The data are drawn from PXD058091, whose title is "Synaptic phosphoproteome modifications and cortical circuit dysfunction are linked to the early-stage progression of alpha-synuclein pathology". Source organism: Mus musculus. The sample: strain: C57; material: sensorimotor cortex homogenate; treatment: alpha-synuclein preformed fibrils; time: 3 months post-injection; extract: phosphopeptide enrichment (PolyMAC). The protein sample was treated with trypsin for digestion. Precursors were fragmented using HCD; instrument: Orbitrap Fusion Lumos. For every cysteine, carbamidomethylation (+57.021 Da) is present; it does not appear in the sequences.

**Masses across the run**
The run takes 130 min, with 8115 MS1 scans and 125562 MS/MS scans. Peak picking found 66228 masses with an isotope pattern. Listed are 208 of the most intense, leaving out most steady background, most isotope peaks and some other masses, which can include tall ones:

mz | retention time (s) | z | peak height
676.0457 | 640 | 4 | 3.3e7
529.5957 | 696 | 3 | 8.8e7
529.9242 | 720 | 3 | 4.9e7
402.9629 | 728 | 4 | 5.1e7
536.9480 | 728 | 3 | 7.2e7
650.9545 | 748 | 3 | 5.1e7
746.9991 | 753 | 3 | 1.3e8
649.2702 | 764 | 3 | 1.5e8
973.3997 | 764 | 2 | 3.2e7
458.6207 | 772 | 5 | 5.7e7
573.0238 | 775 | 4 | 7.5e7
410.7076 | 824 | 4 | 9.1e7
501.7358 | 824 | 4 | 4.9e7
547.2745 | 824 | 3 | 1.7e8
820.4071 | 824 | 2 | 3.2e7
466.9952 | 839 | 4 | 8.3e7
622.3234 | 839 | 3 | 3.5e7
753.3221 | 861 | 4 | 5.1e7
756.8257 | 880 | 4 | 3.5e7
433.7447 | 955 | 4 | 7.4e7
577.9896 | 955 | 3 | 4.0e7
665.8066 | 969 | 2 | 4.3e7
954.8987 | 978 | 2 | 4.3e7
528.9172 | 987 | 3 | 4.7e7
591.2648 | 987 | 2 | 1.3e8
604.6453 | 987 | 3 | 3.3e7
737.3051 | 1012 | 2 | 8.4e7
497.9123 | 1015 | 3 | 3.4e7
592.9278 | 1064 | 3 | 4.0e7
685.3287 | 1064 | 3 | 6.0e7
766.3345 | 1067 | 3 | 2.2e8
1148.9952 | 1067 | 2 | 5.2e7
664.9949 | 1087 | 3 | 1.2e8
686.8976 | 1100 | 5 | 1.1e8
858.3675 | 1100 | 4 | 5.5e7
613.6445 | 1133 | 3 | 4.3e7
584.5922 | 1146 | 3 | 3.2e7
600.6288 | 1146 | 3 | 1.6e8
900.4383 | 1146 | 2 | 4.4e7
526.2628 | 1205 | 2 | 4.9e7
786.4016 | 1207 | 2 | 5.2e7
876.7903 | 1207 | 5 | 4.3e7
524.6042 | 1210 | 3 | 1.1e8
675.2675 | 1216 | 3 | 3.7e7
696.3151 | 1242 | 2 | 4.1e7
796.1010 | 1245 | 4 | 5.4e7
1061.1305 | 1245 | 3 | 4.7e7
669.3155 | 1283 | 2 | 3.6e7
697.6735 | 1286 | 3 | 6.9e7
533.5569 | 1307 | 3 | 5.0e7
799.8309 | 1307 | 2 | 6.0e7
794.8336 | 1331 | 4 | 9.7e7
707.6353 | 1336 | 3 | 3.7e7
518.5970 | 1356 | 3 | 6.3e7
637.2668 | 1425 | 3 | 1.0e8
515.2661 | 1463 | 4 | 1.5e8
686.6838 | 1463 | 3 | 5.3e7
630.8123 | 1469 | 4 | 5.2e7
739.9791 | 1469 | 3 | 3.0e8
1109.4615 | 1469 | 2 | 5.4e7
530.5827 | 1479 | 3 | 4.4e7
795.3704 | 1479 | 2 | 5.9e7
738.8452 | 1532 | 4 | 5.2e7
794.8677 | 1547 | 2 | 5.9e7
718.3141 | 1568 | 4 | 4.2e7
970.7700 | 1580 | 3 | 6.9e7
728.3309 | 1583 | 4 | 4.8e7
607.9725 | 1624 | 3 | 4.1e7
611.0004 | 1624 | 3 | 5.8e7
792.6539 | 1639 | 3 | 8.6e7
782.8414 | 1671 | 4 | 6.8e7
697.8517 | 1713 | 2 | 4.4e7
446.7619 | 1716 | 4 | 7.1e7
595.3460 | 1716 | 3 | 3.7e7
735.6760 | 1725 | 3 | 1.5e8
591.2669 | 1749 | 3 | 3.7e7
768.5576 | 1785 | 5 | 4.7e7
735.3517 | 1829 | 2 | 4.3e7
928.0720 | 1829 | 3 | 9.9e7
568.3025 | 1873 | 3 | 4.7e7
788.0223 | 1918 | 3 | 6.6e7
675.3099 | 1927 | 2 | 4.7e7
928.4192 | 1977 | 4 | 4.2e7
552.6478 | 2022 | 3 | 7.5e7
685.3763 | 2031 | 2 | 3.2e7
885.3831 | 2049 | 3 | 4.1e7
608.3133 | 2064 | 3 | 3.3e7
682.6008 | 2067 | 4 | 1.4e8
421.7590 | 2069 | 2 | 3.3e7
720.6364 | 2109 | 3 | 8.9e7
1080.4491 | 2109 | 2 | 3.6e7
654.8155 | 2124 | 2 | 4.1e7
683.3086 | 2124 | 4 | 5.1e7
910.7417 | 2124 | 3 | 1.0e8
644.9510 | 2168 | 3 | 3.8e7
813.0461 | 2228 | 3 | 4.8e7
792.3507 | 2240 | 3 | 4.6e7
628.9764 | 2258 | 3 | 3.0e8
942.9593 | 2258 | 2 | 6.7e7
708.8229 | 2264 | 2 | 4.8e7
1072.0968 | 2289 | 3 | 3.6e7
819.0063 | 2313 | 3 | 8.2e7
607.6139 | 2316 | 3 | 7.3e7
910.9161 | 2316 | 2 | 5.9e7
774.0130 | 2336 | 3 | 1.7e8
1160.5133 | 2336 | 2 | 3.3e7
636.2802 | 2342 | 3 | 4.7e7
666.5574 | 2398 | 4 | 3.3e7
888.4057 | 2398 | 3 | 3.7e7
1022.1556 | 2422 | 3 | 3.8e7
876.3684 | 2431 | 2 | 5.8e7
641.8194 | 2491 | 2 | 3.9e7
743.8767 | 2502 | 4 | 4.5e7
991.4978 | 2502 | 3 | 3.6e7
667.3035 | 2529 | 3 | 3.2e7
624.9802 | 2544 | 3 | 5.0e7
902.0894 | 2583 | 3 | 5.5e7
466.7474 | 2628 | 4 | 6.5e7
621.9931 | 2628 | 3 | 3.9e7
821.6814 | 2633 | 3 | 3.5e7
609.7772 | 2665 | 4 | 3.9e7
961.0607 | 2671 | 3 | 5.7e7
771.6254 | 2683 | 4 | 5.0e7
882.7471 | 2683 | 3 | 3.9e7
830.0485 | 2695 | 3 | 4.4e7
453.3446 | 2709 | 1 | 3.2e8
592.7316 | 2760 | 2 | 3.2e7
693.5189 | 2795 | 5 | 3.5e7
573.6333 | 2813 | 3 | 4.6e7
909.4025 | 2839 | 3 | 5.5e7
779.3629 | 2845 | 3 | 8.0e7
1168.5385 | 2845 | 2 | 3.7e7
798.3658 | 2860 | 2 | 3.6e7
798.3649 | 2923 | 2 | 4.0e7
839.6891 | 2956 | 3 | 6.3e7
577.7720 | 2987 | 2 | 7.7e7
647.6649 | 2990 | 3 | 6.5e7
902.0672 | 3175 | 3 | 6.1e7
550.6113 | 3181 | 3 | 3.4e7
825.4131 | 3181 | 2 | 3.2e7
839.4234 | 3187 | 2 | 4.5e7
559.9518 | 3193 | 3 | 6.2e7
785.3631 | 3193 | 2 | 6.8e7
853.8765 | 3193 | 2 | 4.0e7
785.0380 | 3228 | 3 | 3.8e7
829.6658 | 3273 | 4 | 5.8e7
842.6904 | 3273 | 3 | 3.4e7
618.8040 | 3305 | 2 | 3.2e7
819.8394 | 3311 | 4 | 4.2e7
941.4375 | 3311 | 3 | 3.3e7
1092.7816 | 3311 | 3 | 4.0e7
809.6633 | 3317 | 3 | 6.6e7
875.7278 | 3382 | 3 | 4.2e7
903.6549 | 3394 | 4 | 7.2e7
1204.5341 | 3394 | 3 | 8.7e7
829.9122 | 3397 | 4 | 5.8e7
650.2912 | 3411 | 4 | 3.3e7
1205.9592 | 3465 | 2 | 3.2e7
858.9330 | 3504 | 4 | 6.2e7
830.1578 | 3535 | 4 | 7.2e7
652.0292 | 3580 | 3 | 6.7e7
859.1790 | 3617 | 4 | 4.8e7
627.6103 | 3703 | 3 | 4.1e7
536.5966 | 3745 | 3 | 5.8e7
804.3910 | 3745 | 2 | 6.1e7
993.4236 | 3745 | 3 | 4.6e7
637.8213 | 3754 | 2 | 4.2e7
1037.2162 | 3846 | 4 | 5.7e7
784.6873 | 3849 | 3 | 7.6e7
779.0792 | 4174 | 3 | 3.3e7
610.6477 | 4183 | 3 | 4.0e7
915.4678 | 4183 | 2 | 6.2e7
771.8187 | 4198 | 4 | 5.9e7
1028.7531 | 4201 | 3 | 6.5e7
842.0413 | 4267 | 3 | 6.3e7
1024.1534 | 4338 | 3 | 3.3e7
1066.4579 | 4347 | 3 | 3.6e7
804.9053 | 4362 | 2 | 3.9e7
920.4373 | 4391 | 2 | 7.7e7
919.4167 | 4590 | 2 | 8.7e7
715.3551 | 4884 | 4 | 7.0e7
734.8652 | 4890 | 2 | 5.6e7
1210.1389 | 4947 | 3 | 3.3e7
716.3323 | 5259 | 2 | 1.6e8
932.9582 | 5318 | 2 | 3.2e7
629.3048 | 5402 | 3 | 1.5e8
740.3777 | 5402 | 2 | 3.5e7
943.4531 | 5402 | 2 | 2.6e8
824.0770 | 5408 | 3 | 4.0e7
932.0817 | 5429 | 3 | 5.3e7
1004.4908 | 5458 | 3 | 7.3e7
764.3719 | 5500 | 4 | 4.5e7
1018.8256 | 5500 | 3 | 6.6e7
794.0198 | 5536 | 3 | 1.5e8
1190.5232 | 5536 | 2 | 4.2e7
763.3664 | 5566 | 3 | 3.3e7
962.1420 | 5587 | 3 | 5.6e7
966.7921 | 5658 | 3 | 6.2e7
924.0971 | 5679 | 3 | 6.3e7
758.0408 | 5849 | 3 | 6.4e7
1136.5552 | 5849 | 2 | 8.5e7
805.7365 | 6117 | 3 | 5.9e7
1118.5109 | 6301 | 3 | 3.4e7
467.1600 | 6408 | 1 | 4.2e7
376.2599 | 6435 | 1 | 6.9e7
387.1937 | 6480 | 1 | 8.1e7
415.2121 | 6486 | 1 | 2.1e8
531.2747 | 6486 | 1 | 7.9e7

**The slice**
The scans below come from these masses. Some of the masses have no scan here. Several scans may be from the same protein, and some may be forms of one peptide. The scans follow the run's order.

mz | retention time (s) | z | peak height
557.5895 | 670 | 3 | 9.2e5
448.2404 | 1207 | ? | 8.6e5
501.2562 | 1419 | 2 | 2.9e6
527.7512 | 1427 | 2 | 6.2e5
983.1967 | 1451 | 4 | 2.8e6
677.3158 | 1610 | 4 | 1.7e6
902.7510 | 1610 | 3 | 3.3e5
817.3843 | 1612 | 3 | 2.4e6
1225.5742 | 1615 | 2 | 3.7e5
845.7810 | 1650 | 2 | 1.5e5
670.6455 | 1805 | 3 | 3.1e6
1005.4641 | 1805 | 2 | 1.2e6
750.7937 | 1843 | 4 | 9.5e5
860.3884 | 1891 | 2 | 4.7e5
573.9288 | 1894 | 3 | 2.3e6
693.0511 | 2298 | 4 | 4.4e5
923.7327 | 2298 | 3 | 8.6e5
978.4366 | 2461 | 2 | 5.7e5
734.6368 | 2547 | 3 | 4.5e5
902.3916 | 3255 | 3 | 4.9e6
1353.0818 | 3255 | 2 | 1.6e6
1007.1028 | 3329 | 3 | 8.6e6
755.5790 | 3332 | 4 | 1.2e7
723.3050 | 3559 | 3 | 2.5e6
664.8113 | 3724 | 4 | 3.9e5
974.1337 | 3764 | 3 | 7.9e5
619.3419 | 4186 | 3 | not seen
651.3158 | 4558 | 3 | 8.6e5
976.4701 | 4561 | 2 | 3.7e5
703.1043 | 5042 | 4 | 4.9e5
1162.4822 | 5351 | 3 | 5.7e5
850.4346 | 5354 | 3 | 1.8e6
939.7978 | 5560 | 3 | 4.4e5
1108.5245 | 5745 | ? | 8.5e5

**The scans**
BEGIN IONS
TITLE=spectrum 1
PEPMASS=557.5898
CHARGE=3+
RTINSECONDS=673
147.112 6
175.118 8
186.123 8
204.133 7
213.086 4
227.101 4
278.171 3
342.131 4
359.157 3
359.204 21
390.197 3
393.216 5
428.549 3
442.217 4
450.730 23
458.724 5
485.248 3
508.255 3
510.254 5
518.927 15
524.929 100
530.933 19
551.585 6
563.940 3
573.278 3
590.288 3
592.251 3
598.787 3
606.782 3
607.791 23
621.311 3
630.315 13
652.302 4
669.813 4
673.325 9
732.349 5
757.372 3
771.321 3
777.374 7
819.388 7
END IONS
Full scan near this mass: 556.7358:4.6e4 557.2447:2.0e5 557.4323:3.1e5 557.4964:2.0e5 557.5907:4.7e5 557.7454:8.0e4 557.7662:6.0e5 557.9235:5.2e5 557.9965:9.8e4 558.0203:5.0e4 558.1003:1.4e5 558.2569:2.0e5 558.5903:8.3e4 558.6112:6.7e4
Proposed sequence: RRLETEDTSGS(+79.97)PSR, fairly confident
Assignments:
  524.93 precursor-H3PO4^3
  450.73 b7^2
  607.79 b11-H3PO4^2
  359.20 y3
  673.33 y7-H3PO4
  175.12 y1
  551.59 precursor-H2O^3
  393.22 b6^2
  442.22 b7-NH3^2
  485.25 y5-H3PO4
  573.28 b10^2
  278.17 b4^2

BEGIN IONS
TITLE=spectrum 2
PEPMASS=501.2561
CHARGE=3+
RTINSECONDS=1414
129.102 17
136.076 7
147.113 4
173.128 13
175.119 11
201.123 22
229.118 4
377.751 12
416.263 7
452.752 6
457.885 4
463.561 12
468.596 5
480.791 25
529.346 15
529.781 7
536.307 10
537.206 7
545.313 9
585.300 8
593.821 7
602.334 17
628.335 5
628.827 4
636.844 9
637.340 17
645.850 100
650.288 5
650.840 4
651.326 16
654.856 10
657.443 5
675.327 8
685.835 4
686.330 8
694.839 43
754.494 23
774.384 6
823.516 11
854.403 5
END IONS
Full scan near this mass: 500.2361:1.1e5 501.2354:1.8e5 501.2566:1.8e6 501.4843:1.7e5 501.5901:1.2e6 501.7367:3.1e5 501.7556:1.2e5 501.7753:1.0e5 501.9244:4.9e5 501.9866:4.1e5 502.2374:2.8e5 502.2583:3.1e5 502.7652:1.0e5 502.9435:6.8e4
Proposed sequence: ISNEHS(+79.97)PKLQIR, confident
Assignments:
  645.85 y11-H3PO4^2
  694.84 y11^2
  480.79 y8-H3PO4^2
  754.49 y6
  201.12 b2
  602.33 y10-H3PO4^2
  651.33 y10^2
  529.35 y4
  173.13 a2
  463.56 y11^3
  377.75 y6^2
  823.52 y7-H3PO4
  175.12 y1
  545.31 y9-H3PO4^2
  585.30 y9-H2O^2
  686.33 y11-NH3^2
  529.78 y8^2
  416.26 y3
  468.60 precursor-H3PO4^3
  650.29 b6-H3PO4
  657.44 y5
  685.84 y11-H2O^2

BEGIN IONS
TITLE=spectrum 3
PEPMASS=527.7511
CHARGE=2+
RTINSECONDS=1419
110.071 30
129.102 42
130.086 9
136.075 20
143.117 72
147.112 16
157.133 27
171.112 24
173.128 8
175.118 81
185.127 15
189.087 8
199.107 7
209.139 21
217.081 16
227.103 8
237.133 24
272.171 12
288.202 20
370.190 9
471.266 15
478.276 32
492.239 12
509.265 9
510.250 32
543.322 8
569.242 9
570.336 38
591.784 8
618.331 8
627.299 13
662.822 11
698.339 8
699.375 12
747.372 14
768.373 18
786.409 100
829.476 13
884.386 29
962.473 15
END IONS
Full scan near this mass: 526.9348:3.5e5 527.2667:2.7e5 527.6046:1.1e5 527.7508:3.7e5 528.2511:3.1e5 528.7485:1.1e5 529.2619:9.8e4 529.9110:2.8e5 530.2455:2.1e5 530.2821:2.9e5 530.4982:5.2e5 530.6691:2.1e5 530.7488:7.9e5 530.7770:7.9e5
Proposed sequence: AVSEVS(+79.97)INR, fairly confident
Assignments:
  786.41 y7-H3PO4
  175.12 y1
  143.12 a2
  570.34 y5-H3PO4
  884.39 y7
  171.11 b2
  217.08 internal-SE
  471.27 y4-H3PO4
  699.38 y6-H3PO4
  569.24 y4
  189.09 internal-SE-CO

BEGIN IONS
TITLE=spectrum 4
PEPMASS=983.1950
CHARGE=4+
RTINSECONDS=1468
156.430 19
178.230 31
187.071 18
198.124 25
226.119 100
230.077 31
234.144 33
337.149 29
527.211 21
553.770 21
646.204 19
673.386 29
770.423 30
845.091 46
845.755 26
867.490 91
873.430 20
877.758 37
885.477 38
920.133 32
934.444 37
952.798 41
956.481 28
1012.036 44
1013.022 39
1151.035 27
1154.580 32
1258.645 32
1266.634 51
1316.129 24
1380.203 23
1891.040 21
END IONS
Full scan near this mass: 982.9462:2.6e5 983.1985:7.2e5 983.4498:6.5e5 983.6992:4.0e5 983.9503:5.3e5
Proposed sequence: DGGGENTDEAQPQPQSQS(+79.97)PSSNKRPSNSTPPPTQLSK via the M+1 peak, tentative; or DGGGENTDEAQPQPQS(+79.97)QSPSSNKRPSNSTPPPTQLSK via the M+1 peak, doubtful
The site of the modification is ambiguous.
Assignments, assuming the first:
  867.49 y8
  1266.63 y24-H3PO4^2
  1012.04 y19^2
  234.14 y2
  230.08 b3
  673.39 y6
  1151.04 y21-NH3^2

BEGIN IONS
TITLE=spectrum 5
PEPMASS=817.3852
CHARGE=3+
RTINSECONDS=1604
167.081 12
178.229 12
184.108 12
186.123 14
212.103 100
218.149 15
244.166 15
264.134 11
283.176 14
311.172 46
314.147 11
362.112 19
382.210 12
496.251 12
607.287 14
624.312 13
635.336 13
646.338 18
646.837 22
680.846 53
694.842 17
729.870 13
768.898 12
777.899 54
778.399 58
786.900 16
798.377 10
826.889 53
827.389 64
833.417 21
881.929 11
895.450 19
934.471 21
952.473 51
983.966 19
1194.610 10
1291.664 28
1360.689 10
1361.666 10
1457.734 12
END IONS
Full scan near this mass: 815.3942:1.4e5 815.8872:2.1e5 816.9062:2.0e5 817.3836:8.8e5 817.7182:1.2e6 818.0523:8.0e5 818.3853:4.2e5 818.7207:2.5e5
Proposed sequence: SSPNVANQPPS(+79.97)PGGKGPYTSGTAAK, fairly confident
Assignments:
  212.10 internal-PGG
  778.40 b17-H3PO4^2 isotope
  777.90 b17-H3PO4^2
  680.85 y15-H3PO4^2
  952.47 y10
  311.17 internal-PNV
  1291.66 y14
  646.84 y14^2 isotope
  934.47 y10-H2O
  362.11 internal-PPS(+79.97)
  895.45 y9
  646.34 y14^2
  218.15 y2
  283.18 internal-KGP
  635.34 y7
  624.31 internal-PNVANQ
  1457.73 b16-H3PO4
  496.25 internal-PNVAN
  382.21 internal-PNVA
  314.15 internal-ANQ
  1194.61 y13
  798.38 b8
  1360.69 y15-H3PO4

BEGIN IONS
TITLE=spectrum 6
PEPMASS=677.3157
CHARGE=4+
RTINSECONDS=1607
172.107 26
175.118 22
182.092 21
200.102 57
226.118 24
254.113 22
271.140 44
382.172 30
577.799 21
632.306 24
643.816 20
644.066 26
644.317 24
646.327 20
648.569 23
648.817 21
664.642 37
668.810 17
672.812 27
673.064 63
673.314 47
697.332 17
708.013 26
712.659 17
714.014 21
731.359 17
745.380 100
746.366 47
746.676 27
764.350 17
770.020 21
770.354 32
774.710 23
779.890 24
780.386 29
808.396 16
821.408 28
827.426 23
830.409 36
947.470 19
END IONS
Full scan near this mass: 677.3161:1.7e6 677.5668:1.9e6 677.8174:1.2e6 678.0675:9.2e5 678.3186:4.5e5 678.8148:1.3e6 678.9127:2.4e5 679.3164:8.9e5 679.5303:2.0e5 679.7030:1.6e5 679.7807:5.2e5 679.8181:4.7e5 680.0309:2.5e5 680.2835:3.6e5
Proposed sequence: QAAQATGSPHTS(+79.97)PTHGGGRPMPMPVR, fairly confident
Assignments:
  745.38 y14^2
  673.06 precursor-NH3^4
  200.10 b2
  673.31 precursor-NH3^4 isotope
  271.14 b3
  664.64 y18^3
  830.41 y16-H3PO4^2
  770.35 y22^3 isotope
  382.17 b4-NH3
  780.39 y15-H3PO4^2 isotope
  672.81 precursor-H2O^4
  172.11 a2
  779.89 y15-H3PO4^2
  827.43 y7
  254.11 b3-NH3
  175.12 y1
  577.80 y11^2
  182.09 b2-H2O
  770.02 y22^3
  646.33 y12^2
  947.47 y18-H3PO4^2
  712.66 y20^3
  697.33 b8-H2O

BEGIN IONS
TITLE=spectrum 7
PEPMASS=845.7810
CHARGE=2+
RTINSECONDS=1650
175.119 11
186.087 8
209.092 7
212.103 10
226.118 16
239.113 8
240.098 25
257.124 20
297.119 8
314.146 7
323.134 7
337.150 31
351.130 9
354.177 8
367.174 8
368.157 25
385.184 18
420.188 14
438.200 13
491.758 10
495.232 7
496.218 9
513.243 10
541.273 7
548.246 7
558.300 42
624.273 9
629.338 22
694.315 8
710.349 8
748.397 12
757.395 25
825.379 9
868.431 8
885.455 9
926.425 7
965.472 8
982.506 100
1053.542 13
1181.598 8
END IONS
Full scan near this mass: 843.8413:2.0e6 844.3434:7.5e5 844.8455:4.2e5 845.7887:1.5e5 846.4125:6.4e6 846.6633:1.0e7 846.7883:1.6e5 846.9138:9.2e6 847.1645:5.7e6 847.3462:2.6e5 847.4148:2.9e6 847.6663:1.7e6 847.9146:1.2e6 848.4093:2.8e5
Proposed sequence: ADS(+79.97)S(+79.97)DETDTSFAER, leaning; or ADSS(+79.97)DET(+79.97)DTSFAER, doubtful
The site of the modification is ambiguous.
Assignments, assuming the first:
  175.12 y1
  825.38 y7
  710.35 y6
  926.43 y8

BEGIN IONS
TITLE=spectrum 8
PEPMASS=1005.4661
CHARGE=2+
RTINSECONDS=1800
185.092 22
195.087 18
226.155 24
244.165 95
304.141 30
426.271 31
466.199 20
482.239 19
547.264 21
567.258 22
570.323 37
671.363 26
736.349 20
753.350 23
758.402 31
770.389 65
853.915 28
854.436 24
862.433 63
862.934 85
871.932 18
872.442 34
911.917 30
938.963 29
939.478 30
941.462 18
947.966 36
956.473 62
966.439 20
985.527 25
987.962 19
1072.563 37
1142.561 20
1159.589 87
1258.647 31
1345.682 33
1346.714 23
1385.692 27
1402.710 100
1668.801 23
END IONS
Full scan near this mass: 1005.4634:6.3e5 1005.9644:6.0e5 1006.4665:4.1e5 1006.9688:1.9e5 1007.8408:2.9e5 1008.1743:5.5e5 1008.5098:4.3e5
Proposed sequence: STPSHGSVSSLNSTGSLS(+79.97)PK, confident
Assignments:
  1402.71 y15-H3PO4
  244.17 y2
  1159.59 y12-H3PO4
  862.93 y18-H3PO4^2 isotope
  770.39 y16-H3PO4^2
  862.43 y18-H3PO4^2
  956.47 precursor-H3PO4^2
  1072.56 y11-H3PO4
  570.32 y6-H3PO4
  872.44 y9-H3PO4
  1345.68 y14-H3PO4
  758.40 y8-H3PO4
  426.27 y4-H3PO4
  1258.65 y13-H3PO4
  671.36 y7-H3PO4
  985.53 y10-H3PO4
  226.16 y2-H2O
  1668.80 b18-H3PO4
  753.35 b8
  185.09 internal-PS
  567.26 b6
  195.09 internal-HG

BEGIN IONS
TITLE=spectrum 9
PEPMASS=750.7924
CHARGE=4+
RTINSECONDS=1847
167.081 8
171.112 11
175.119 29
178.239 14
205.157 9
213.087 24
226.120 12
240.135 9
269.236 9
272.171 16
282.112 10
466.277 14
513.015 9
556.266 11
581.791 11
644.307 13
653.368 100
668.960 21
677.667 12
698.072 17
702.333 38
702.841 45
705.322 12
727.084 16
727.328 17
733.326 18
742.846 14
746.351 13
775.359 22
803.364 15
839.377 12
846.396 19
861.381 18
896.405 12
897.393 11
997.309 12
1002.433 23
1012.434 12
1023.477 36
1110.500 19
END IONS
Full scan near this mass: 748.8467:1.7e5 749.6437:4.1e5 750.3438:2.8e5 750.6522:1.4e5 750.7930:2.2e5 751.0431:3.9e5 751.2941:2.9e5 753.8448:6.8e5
Proposed sequence: GLN(+0.98)GCDS(+79.97)PDPDADDSVGHSPESEDKYR, fairly confident
Assignments:
  702.84 y12^2 isotope
  702.33 y12^2
  1023.48 y8
  175.12 y1
  1002.43 y18^2
  1110.50 y9
  803.36 y14^2
  466.28 y3
  896.41 y16^2
  997.31 b9
  171.11 b2

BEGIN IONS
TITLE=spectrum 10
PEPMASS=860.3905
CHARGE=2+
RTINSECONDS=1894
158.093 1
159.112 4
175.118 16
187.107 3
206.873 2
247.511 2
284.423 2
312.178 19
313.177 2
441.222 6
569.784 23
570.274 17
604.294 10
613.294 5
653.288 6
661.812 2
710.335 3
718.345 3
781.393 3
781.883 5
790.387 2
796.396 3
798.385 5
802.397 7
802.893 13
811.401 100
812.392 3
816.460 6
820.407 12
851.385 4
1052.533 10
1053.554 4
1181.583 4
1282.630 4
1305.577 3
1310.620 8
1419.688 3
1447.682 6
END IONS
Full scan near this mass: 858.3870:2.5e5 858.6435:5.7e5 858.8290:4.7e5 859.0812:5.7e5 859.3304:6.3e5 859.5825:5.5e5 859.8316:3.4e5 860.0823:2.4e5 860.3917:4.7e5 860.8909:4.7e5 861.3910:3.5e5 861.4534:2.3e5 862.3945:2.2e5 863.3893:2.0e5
Proposed sequence: SVLDS(+79.97)PSRLDEEHR, confident
Assignments:
  811.40 precursor-H3PO4^2
  569.78 y9^2
  312.18 y2
  570.27 y4
  175.12 y1
  1052.53 b10-H3PO4
  604.29 y10-H3PO4^2
  1310.62 b12-H3PO4
  653.29 y10^2
  1447.68 b13-H3PO4
  441.22 y3
  798.39 y6
  1181.58 b11-H3PO4
  159.11 a2
  851.39 precursor-H2O^2
  187.11 b2
  718.35 y12-H3PO4^2
  1305.58 y10
  661.81 y11-H3PO4^2
  158.09 y1-NH3

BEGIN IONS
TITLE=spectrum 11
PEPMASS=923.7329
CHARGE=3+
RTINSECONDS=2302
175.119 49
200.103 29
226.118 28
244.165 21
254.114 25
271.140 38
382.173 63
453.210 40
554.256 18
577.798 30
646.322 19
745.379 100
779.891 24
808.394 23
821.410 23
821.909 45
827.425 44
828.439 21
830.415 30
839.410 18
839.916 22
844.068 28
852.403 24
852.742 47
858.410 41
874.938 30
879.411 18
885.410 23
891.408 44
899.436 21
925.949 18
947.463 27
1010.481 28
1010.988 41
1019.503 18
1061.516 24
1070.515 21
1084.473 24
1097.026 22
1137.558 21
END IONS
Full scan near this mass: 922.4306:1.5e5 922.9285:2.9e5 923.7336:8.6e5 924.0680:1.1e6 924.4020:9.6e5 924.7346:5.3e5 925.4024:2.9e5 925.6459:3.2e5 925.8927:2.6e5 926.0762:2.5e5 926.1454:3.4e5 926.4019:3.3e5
Compared with scan 6, this peptide measures about 62.94 Da heavier. Shared peaks include scan 6's y1, y7, y11^2, y12^2 and y14^2.
Proposed sequence: (-17.03)-QAAQATGS(+79.97)PHTS(+79.97)PTHGGGRPMPMPVR, fairly confident
Assignments:
  745.38 y14^2
  382.17 b4
  175.12 y1
  827.43 y7
  453.21 b5
  271.14 internal-AAQ
  830.42 y16-H3PO4^2
  577.80 y11^2
  200.10 internal-AQ
  226.12 a3
  947.46 y18-H3PO4^2
  254.11 b3
  779.89 y15-H3PO4^2
  1137.56 y11-NH3
  646.32 y12^2
  554.26 b6
  879.41 y16^2

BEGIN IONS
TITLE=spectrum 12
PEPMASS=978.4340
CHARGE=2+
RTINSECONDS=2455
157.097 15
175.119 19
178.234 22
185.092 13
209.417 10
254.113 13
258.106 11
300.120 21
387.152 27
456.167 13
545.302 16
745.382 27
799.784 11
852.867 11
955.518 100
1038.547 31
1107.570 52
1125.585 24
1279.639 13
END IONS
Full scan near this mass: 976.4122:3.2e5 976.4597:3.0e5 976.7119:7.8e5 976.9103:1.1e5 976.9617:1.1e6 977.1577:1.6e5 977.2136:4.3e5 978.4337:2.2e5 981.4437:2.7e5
Proposed sequence: SPSDSSTAST(+79.97)PIAEQIER, leaning; or SPSDSSTAS(+79.97)TPIAEQIER, doubtful
The site of the modification is ambiguous.
Assignments, assuming the first:
  955.52 y8
  1038.55 y9-H3PO4
  745.38 y6
  387.15 b4
  1125.59 y10-H3PO4
  300.12 internal-PSD
  175.12 y1
  545.30 y4
  157.10 a2
  254.11 b3-H2O
  456.17 b5-H2O
  185.09 b2
  258.11 internal-EQ

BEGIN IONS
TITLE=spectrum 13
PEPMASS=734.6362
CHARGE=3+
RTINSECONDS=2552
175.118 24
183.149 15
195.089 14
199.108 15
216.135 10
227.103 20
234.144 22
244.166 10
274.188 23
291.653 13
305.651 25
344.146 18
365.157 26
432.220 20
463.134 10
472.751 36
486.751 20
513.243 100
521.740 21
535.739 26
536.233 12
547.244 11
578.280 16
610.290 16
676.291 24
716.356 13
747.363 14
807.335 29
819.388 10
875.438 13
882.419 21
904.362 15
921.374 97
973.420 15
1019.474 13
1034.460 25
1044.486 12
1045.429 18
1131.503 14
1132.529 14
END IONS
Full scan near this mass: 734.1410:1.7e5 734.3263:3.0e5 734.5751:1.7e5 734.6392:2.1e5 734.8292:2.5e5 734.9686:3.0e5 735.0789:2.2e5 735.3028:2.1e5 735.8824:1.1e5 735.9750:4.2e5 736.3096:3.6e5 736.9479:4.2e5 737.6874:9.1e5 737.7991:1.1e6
Proposed sequence: SRDAT(+79.97)PPVS(+79.97)PINMEDQER, leaning; or S(+79.97)RDATPPVS(+79.97)PINMEDQER, doubtful
The site of the modification is ambiguous.
Assignments, assuming the first:
  513.24 b5-H3PO4
  921.37 y7
  807.34 y6
  535.74 b10-H3PO4^2
  1034.46 y8
  305.65 b6-H3PO4^2
  175.12 y1
  676.29 y5
  432.22 y3
  610.29 b6-H3PO4
  973.42 b9-H3PO4
  904.36 y7-NH3
  747.36 y13-H3PO4^2
  1131.50 y9
  547.24 y4

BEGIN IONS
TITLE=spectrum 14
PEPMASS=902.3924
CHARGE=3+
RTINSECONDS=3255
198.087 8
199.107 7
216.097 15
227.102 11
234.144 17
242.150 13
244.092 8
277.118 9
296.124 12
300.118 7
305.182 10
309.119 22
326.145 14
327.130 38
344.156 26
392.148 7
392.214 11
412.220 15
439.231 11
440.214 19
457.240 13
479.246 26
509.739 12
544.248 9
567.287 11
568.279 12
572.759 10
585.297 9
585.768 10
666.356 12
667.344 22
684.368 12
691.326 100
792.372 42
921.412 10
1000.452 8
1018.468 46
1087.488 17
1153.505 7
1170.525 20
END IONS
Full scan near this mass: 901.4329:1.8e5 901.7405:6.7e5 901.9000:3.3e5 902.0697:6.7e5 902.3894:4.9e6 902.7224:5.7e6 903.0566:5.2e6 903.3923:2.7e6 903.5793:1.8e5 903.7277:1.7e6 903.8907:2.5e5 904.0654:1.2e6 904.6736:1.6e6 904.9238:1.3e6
Proposed sequence: QSQIQVFEDGADTTS(+79.97)PETPDSSASK, confident
Assignments:
  691.33 y7
  1018.47 y10
  792.37 y8
  327.13 b3-NH3
  479.25 y5
  344.16 b3
  667.34 b6-NH3
  440.21 b4-NH3
  234.14 y2
  1087.49 y11-H3PO4
  216.10 b2
  326.15 b3-H2O
  242.15 internal-QI
  457.24 b4
  568.28 b5-NH3
  684.37 b6
  666.36 b6-H2O
  509.74 y10^2
  567.29 b5-H2O
  227.10 internal-PE
  392.21 y4
  439.23 b4-H2O
  921.41 y9
  305.18 y3
  585.30 b5
  544.25 y11-H3PO4^2
  277.12 internal-FE
  1000.45 y10-H2O
  198.09 b2-H2O
  244.09 internal-DGA
  199.11 internal-TP
  300.12 internal-PDS
  392.15 internal-FED

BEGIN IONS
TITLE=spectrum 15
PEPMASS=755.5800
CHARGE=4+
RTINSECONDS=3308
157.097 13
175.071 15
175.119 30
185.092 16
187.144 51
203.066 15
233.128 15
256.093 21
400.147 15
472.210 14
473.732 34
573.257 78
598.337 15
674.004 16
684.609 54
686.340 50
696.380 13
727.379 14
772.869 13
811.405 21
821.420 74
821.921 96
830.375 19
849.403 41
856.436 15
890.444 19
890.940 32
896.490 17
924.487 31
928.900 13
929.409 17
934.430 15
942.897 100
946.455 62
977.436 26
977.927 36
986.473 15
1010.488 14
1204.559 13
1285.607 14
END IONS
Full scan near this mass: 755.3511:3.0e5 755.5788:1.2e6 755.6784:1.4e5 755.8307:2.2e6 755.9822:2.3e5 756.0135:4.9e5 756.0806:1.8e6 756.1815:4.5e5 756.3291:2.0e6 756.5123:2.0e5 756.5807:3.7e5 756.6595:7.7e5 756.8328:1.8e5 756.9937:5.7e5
Proposed sequence: ASDSGPSSSSSSSSS(+79.97)PPRTPFPYITCHR, doubtful; or ASDSGPSSSSSSS(+79.97)SSPPRTPFPYITCHR, doubtful; or ASDSGPSSSSSSSS(+79.97)SPPRTPFPYITCHR, doubtful; or ASDSGPSSSSSS(+79.97)SSSPPRTPFPYITCHR, doubtful
The site of the modification is ambiguous.
Assignments, assuming the first:
  821.92 y13^2 isotope
  573.26 y4
  821.42 y13^2
  946.46 y7
  686.34 y5
  849.40 y6
  473.73 y7^2
  175.12 y1
  256.09 b3-H2O
  400.15 b5-H2O
  986.47 y17-H3PO4^2
  472.21 y3
  696.38 internal-PPRTPF

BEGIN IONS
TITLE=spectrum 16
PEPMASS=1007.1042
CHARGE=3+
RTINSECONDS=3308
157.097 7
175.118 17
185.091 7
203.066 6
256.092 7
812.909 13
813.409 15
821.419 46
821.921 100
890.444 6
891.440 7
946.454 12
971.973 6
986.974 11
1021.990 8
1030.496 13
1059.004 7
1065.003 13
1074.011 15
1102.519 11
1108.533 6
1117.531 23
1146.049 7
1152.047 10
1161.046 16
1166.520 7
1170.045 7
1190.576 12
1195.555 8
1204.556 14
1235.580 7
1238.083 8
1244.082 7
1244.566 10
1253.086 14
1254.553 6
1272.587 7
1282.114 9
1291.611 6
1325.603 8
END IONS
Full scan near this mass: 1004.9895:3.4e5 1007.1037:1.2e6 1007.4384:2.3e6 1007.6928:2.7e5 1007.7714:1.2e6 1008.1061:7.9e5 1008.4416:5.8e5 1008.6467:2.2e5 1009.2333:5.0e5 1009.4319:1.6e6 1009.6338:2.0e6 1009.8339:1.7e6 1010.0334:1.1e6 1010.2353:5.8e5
Proposed sequence: ASDSGPSSSSSSSSS(+79.97)PPRTPFPYITCHR, doubtful; or AS(+79.97)DSGPSSSSSSSSSPPRTPFPYITCHR, doubtful; or ASDS(+79.97)GPSSSSSSSSSPPRTPFPYITCHR, doubtful; or ASDSGPS(+79.97)SSSSSSSSPPRTPFPYITCHR, doubtful
The site of the modification is ambiguous.
Assignments, assuming the first:
  821.42 y13^2
  175.12 y1
  813.41 y13-NH3^2 isotope
  812.91 y13-NH3^2
  946.45 y7
  1190.58 y9
  256.09 b3-H2O
  1291.61 y10

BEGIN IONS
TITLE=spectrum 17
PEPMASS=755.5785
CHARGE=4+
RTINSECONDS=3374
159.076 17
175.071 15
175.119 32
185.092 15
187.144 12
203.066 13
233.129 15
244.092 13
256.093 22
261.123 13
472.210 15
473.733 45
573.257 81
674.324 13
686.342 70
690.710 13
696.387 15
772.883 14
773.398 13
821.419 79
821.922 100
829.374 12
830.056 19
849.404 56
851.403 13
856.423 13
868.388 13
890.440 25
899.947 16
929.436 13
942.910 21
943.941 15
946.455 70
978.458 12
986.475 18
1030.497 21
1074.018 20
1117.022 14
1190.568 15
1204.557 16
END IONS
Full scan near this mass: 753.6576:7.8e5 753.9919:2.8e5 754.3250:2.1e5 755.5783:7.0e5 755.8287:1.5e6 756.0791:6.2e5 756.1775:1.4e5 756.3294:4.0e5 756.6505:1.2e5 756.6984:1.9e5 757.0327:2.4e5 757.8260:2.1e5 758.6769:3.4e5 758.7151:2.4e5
Proposed sequence: ASDSGPSSSSSSSSS(+79.97)PPRTPFPYITCHR, tentative; or ASDSGPSSSSSSS(+79.97)SSPPRTPFPYITCHR, doubtful; or ASDSGPSSSSSS(+79.97)SSSPPRTPFPYITCHR, doubtful; or ASDSGPSSSSSSSS(+79.97)SPPRTPFPYITCHR, doubtful
The site of the modification is ambiguous.
Assignments, assuming the first:
  821.92 y13^2 isotope
  573.26 y4
  821.42 y13^2
  686.34 y5
  946.46 y7
  849.40 y6
  473.73 y7^2
  175.12 y1
  256.09 b3-H2O
  986.48 y17-H3PO4^2
  159.08 b2
  233.13 internal-PY-CO
  1190.57 y9
  696.39 internal-PPRTPF
  175.07 internal-SS
  472.21 y3
  185.09 internal-PS
  1117.02 y20-H3PO4^2
  929.44 y7-NH3
  203.07 internal-SD
  261.12 internal-PY

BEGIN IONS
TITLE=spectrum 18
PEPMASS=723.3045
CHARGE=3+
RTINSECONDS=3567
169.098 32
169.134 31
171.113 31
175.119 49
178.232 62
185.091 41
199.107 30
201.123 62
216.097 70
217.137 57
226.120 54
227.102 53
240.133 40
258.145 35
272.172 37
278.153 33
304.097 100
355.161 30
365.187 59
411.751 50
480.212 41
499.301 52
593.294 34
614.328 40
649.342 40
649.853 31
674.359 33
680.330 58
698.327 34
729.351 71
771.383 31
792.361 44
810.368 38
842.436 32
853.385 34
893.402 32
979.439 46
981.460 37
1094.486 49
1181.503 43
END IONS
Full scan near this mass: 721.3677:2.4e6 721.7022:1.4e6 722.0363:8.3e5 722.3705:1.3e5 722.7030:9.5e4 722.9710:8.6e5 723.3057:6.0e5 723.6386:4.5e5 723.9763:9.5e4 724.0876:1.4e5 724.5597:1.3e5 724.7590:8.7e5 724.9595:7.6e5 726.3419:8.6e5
Proposed sequence: GDMISQSGLSNST(+79.97)ESLDSMK via the M+1 peak, tentative; or GDMISQSGLSNS(+79.97)TESLDSMK via the M+1 peak, doubtful; or GDMISQSGLS(+79.97)NSTESLDSMK via the M+1 peak, doubtful; or GDMIS(+79.97)QSGLSNSTESLDSMK via the M+1 peak, doubtful
The site of the modification is ambiguous.
Assignments, assuming the first:
  304.10 b3
  365.19 y3
  680.33 y6
  979.44 y9-H3PO4
  480.21 y4
  240.13 internal-SGL-H2O
  258.15 internal-SGL
  593.29 y5
  278.15 y2

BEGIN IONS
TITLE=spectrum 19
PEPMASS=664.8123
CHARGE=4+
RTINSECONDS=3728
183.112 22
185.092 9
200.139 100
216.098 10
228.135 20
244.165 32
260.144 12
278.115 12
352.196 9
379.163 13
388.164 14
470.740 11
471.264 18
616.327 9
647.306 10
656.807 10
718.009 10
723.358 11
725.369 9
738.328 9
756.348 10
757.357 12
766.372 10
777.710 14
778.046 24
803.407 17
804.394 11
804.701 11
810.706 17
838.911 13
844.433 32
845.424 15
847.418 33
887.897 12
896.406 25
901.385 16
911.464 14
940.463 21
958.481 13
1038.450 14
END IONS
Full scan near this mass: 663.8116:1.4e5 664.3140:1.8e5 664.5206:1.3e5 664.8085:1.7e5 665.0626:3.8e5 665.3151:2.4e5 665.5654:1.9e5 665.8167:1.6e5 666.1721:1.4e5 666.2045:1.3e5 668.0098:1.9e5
Proposed sequence: NLYNTMKPSNLDNLHYNVNS(+79.97)PK, fairly confident
Assignments:
  200.14 a2
  847.42 b7-H2O
  244.17 y2
  896.41 y15^2
  940.46 y8-H3PO4
  228.14 b2
  803.41 y7-H3PO4
  901.39 y7
  911.46 y16-H3PO4^2
  1038.45 y8
  379.16 internal-YNT
  278.12 internal-YN
  260.14 internal-MK
  887.90 y15-NH3^2
  470.74 y8-H3PO4^2
  216.10 internal-NT
  718.01 y18^3
  185.09 internal-PS
  738.33 y6

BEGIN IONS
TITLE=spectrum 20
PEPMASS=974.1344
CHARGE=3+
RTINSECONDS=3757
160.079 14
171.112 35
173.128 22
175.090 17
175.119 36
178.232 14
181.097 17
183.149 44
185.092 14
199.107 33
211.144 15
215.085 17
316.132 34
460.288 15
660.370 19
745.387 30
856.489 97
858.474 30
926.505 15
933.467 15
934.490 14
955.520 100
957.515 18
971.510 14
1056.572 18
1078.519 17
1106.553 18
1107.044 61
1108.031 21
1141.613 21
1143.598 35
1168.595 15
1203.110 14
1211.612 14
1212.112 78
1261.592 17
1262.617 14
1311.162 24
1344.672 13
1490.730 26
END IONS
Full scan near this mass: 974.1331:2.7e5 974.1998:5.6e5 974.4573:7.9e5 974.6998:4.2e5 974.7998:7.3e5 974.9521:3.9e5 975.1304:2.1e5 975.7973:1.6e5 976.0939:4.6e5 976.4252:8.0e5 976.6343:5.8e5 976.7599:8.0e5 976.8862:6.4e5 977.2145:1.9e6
Proposed sequence: MAPTPIPTRS(+79.97)PSDSSTASTPIAEQIER, tentative; or MAPTPIPTRSPSDSS(+79.97)TASTPIAEQIER, doubtful; or MAPTPIPTRSPSDS(+79.97)STASTPIAEQIER, doubtful; or MAPTPIPTRSPS(+79.97)DSSTASTPIAEQIER, doubtful
The site of the modification is ambiguous.
Assignments, assuming the first:
  955.52 y8
  175.12 y1
  1143.60 y10
  858.47 y7
  745.39 y6
  1106.55 y21-H3PO4^2
  1056.57 y9
  175.09 a2
  1211.61 y23-H3PO4^2

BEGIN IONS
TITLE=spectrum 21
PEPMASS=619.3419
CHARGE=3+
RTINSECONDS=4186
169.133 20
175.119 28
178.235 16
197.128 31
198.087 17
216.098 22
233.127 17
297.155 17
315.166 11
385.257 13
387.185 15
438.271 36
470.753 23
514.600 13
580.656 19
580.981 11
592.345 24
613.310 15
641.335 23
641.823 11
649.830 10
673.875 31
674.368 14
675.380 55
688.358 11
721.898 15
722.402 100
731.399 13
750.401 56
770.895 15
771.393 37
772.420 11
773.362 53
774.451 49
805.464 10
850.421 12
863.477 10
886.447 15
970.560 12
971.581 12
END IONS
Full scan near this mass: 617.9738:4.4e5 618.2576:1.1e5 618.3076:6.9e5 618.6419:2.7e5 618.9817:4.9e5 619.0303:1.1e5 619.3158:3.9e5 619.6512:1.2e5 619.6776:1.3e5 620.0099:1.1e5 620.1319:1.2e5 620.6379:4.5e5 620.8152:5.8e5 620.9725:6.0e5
Proposed sequence: KTVFAGAVPVLPAS(+79.97)PPPK, fairly confident
Assignments:
  675.38 b7
  773.36 y7
  774.45 b8
  438.27 y4
  387.19 y7^2
  886.45 y8
  970.56 b10

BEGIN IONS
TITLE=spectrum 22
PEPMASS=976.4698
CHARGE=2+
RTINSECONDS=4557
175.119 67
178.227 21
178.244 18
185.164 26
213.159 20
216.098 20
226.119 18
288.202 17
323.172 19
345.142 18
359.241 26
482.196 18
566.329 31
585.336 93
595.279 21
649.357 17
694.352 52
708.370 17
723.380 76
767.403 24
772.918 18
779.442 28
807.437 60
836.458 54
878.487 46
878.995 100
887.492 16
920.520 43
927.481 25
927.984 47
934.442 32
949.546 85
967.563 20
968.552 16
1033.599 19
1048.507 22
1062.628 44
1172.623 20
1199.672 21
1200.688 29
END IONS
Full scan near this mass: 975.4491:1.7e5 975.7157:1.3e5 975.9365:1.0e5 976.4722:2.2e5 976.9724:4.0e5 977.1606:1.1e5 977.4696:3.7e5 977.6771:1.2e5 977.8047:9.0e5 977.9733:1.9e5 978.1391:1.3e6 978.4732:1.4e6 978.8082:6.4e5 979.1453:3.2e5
Proposed sequence: LVSQEHLLLS(+79.97)S(+79.97)PEALR, confident
Assignments:
  585.34 y5
  175.12 y1
  807.44 b7
  694.35 b6
  927.98 precursor-H3PO4^2 isotope
  920.52 b8
  934.44 y8-H3PO4
  779.44 a7
  185.16 a2
  359.24 y3
  927.48 precursor-H3PO4^2
  213.16 b2
  1033.60 b9
  345.14 internal-SQE
  482.20 internal-SQEH
  288.20 y2

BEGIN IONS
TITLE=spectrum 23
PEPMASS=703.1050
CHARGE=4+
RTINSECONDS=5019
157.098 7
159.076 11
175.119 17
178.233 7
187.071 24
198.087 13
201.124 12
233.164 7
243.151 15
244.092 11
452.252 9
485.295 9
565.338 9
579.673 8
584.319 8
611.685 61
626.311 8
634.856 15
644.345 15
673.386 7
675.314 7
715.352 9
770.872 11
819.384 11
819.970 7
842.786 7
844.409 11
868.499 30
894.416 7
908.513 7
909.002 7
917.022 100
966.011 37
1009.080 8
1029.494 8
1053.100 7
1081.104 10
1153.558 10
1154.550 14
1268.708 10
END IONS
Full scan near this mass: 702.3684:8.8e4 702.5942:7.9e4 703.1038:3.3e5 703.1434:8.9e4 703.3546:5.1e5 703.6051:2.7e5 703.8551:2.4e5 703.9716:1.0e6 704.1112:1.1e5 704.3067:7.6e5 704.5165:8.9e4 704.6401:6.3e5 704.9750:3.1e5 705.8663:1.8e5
Proposed sequence: ADGSGYGSALPPEKLPYLVELS(+79.97)PGRR, fairly confident
Assignments:
  917.02 y16-H3PO4^2
  966.01 y16^2
  868.50 y15-H3PO4^2
  187.07 b2
  175.12 y1
  243.15 y4^2
  634.86 y11-H3PO4^2
  644.35 y16^3
  1154.55 b22-NH3^2
  244.09 b3
  159.08 a2
  1268.71 y11-H3PO4
  1081.10 y20-H3PO4^2
  452.25 internal-PPEK
  485.30 y4
  565.34 internal-PPEKL
  626.31 y10-H2O^2
  1009.08 y18-H3PO4^2
  894.42 y7
  819.97 y14-H3PO4^2

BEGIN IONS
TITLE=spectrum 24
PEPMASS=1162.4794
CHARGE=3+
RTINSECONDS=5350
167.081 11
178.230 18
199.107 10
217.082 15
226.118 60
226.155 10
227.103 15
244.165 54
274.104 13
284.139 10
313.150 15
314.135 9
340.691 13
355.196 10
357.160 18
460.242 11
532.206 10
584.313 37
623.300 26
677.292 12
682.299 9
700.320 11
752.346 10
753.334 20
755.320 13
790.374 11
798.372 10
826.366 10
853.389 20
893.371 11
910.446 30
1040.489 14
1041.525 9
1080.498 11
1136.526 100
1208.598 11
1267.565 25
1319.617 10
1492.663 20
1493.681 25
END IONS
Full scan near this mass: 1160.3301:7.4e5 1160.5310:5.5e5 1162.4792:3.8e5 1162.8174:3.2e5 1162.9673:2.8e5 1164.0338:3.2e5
Proposed sequence: SEGFELYNNS(+79.97)AQN(+0.98)GSPESPQMPWTEYSEPK via the M+1 peak, tentative; or SEGFELYNNSAQNGSPES(+79.97)PQMPWTEYSEPK via the M+2 peak, doubtful; or SEGFELYNNSAQNGS(+79.97)PESPQMPWTEYSEPK via the M+2 peak, doubtful; or SEGFELYNN(+0.98)S(+79.97)AQNGSPESPQMPWTEYSEPK via the M+1 peak, doubtful
Assignments, assuming the first:
  1136.53 y9
  226.12 internal-PQ
  244.17 y2
  623.30 y5
  1267.57 y10
  1492.66 y12
  853.39 y7
  357.16 internal-PQM
  227.10 internal-PE
  313.15 internal-SPQ
  217.08 b2
  274.10 b3
  677.29 internal-PWTEY
  460.24 y4
  790.37 y13^2
  752.35 y6
  284.14 internal-PW
  355.20 y3-H2O
  532.21 b5-H2O
  199.11 internal-PE-CO
  226.16 y2-H2O
  798.37 a7
  826.37 b7
  314.14 internal-SPE

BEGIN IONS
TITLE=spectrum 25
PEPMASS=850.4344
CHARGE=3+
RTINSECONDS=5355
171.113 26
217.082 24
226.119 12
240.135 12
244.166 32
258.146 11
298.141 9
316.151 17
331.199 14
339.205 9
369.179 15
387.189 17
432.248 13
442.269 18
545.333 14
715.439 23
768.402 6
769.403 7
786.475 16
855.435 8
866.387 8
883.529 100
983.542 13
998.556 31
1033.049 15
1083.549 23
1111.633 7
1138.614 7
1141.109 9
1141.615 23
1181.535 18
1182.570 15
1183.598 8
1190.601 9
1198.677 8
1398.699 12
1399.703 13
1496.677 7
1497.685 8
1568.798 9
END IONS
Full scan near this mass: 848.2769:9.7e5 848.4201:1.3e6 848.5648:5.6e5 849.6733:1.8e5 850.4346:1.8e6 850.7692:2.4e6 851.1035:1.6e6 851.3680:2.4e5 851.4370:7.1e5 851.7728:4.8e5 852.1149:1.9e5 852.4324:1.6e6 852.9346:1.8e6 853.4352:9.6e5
Proposed sequence: AVSEVSINRS(+79.97)LDSLDPAGLLTSPK, tentative; or AVSEVS(+79.97)INRSLDSLDPAGLLTSPK, doubtful
The site of the modification is ambiguous.
Assignments, assuming the first:
  883.53 y9
  244.17 y2
  998.56 y10
  171.11 b2
  217.08 internal-SE
  715.44 y7
  1141.62 y22-H3PO4^2 isotope
  442.27 y9^2
  387.19 b4
  316.15 internal-VSE
  786.48 y8
  369.18 b4-H2O
  331.20 y3
  545.33 y5
  983.54 y19-H3PO4^2
  432.25 y4
  226.12 internal-PAG
  240.14 b3-H2O
  258.15 b3
  1568.80 b15-H3PO4
  339.21 internal-PAGL
  298.14 internal-VSE-H2O
  1141.11 y22-H3PO4^2
  1198.68 y12
  1111.63 y11

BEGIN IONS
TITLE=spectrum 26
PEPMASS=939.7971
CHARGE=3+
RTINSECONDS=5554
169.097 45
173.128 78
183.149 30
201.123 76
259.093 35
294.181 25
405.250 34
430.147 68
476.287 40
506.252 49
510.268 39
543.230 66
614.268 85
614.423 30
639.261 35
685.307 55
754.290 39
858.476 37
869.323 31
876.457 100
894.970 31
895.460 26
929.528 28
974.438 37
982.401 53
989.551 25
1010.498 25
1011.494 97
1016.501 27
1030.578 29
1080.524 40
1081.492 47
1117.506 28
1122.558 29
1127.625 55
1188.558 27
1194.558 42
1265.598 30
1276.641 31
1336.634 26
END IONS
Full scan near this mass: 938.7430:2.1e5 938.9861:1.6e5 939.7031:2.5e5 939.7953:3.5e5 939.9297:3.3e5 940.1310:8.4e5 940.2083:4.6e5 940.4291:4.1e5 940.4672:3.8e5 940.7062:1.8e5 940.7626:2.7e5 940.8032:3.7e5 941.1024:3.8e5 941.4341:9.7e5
Proposed sequence: APPPLPPVYSMETET(+79.97)PTAEDIQLLK, tentative; or APPPLPPVY(+79.97)SMETETPTAEDIQLLK, doubtful; or APPPLPPVYSMET(+79.97)ETPTAEDIQLLK, doubtful; or APPPLPPVYS(+79.97)METETPTAEDIQLLK, doubtful
The site of the modification is ambiguous.
Assignments, assuming the first:
  1127.63 y10
  169.10 b2
  476.29 b5
  614.42 y5
  1122.56 y20-H3PO4^2
  1030.58 y9
  929.53 y8

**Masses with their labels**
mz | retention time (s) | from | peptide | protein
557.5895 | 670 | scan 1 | RRLETEDTSGS(+79.97)PSR | Lmnb2
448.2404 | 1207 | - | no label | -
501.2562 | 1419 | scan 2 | ISNEHS(+79.97)PKLQIR | Dlgap1
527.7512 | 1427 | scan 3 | AVSEVS(+79.97)INR | Dlgap1
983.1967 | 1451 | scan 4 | DGGGENTDEAQPQPQSQS(+79.97)PSSNKRPSNSTPPPTQLSK via the M+1 peak (only a guess) | Ppp2r5d, if the peptide is right
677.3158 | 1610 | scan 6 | QAAQATGSPHTS(+79.97)PTHGGGRPMPMPVR | Dtnb
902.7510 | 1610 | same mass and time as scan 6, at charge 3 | QAAQATGSPHTS(+79.97)PTHGGGRPMPMPVR | Dtnb
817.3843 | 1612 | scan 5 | SSPNVANQPPS(+79.97)PGGKGPYTSGTAAK | Afdn
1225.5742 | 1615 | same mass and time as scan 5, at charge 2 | SSPNVANQPPS(+79.97)PGGKGPYTSGTAAK | Afdn
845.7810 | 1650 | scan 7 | ADS(+79.97)S(+79.97)DETDTSFAER (site uncertain) | Epb41l1
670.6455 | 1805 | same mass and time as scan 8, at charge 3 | STPSHGSVSSLNSTGSLS(+79.97)PK | Eps15l1
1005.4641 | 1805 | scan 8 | STPSHGSVSSLNSTGSLS(+79.97)PK | Eps15l1
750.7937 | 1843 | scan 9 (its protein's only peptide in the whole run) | GLN(+0.98)GCDS(+79.97)PDPDADDSVGHSPESEDKYR | Mef2c (rests on one peptide)
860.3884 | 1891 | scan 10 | SVLDS(+79.97)PSRLDEEHR | Dtnb
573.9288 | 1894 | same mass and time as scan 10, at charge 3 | SVLDS(+79.97)PSRLDEEHR | Dtnb
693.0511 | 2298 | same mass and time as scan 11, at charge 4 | (-17.03)-QAAQATGS(+79.97)PHTS(+79.97)PTHGGGRPMPMPVR | Dtnb
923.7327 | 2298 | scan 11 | (-17.03)-QAAQATGS(+79.97)PHTS(+79.97)PTHGGGRPMPMPVR | Dtnb
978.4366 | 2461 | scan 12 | SPSDSSTAST(+79.97)PIAEQIER (site uncertain) | Dbn1
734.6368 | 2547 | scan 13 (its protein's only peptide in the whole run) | SRDAT(+79.97)PPVS(+79.97)PINMEDQER (site uncertain) | Junb (rests on one peptide)
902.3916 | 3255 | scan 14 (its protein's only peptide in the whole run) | QSQIQVFEDGADTTS(+79.97)PETPDSSASK | Dctn1 (rests on one peptide)
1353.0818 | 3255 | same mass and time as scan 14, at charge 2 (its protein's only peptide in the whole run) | QSQIQVFEDGADTTS(+79.97)PETPDSSASK | Dctn1 (rests on one peptide)
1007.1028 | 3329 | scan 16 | ASDSGPSSSSSSSSS(+79.97)PPRTPFPYITCHR (only a guess) | Dbn1, if the peptide is right
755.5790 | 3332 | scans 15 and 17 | ASDSGPSSSSSSSSS(+79.97)PPRTPFPYITCHR (only a guess) | Dbn1, if the peptide is right
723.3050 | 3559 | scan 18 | GDMISQSGLSNST(+79.97)ESLDSMK via the M+1 peak (only a guess) | Dlgap1, if the peptide is right
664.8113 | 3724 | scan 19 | NLYNTMKPSNLDNLHYNVNS(+79.97)PK | Shisa7
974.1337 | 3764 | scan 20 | MAPTPIPTRS(+79.97)PSDSSTASTPIAEQIER (only a guess) | Dbn1, if the peptide is right
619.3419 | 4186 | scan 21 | KTVFAGAVPVLPAS(+79.97)PPPK | Eps15l1
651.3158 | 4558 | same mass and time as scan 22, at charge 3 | LVSQEHLLLS(+79.97)S(+79.97)PEALR | Shisa7
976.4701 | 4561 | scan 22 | LVSQEHLLLS(+79.97)S(+79.97)PEALR | Shisa7
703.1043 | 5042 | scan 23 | ADGSGYGSALPPEKLPYLVELS(+79.97)PGRR | Afdn
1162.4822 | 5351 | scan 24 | SEGFELYNNS(+79.97)AQN(+0.98)GSPESPQMPWTEYSEPK via the M+1 peak (only a guess) | Afdn, if the peptide is right
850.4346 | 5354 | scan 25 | AVSEVSINRS(+79.97)LDSLDPAGLLTSPK (site uncertain) | Dlgap1
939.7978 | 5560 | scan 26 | APPPLPPVYSMETET(+79.97)PTAEDIQLLK (site uncertain) | Ppp2r5d
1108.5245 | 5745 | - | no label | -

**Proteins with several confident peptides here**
- Scans 2, 3 and 25: 3 peptides of Disks large-associated protein 1 (Dlgap1, Q9D415). These scans cover residues 398-409 and 416-439 of its 992 residues. Scan 18 may belong here too.
- Scans 5 and 23: 2 peptides of Afadin (Afdn, Q9QZQ1). These scans cover residues 370-395 and 1172-1196 of its 1820 residues. Scan 24 may belong here too.
- Scans 6, 10 and 11: 2 peptides of Dystrobrevin (Dtnb, G3UXK0). These scans cover residues 360-373 and 494-519 of its 566 residues.
- Scans 8 and 21: 2 peptides of Epidermal growth factor receptor substrate 15-like 1 (Eps15l1, Q60902). These scans cover residues 216-233 and 238-257 of its 907 residues.
- Scans 19 and 22: 2 peptides of Protein shisa-7 (Shisa7, Q8C3Q5). These scans cover residues 268-289 and 428-443 of its 558 residues.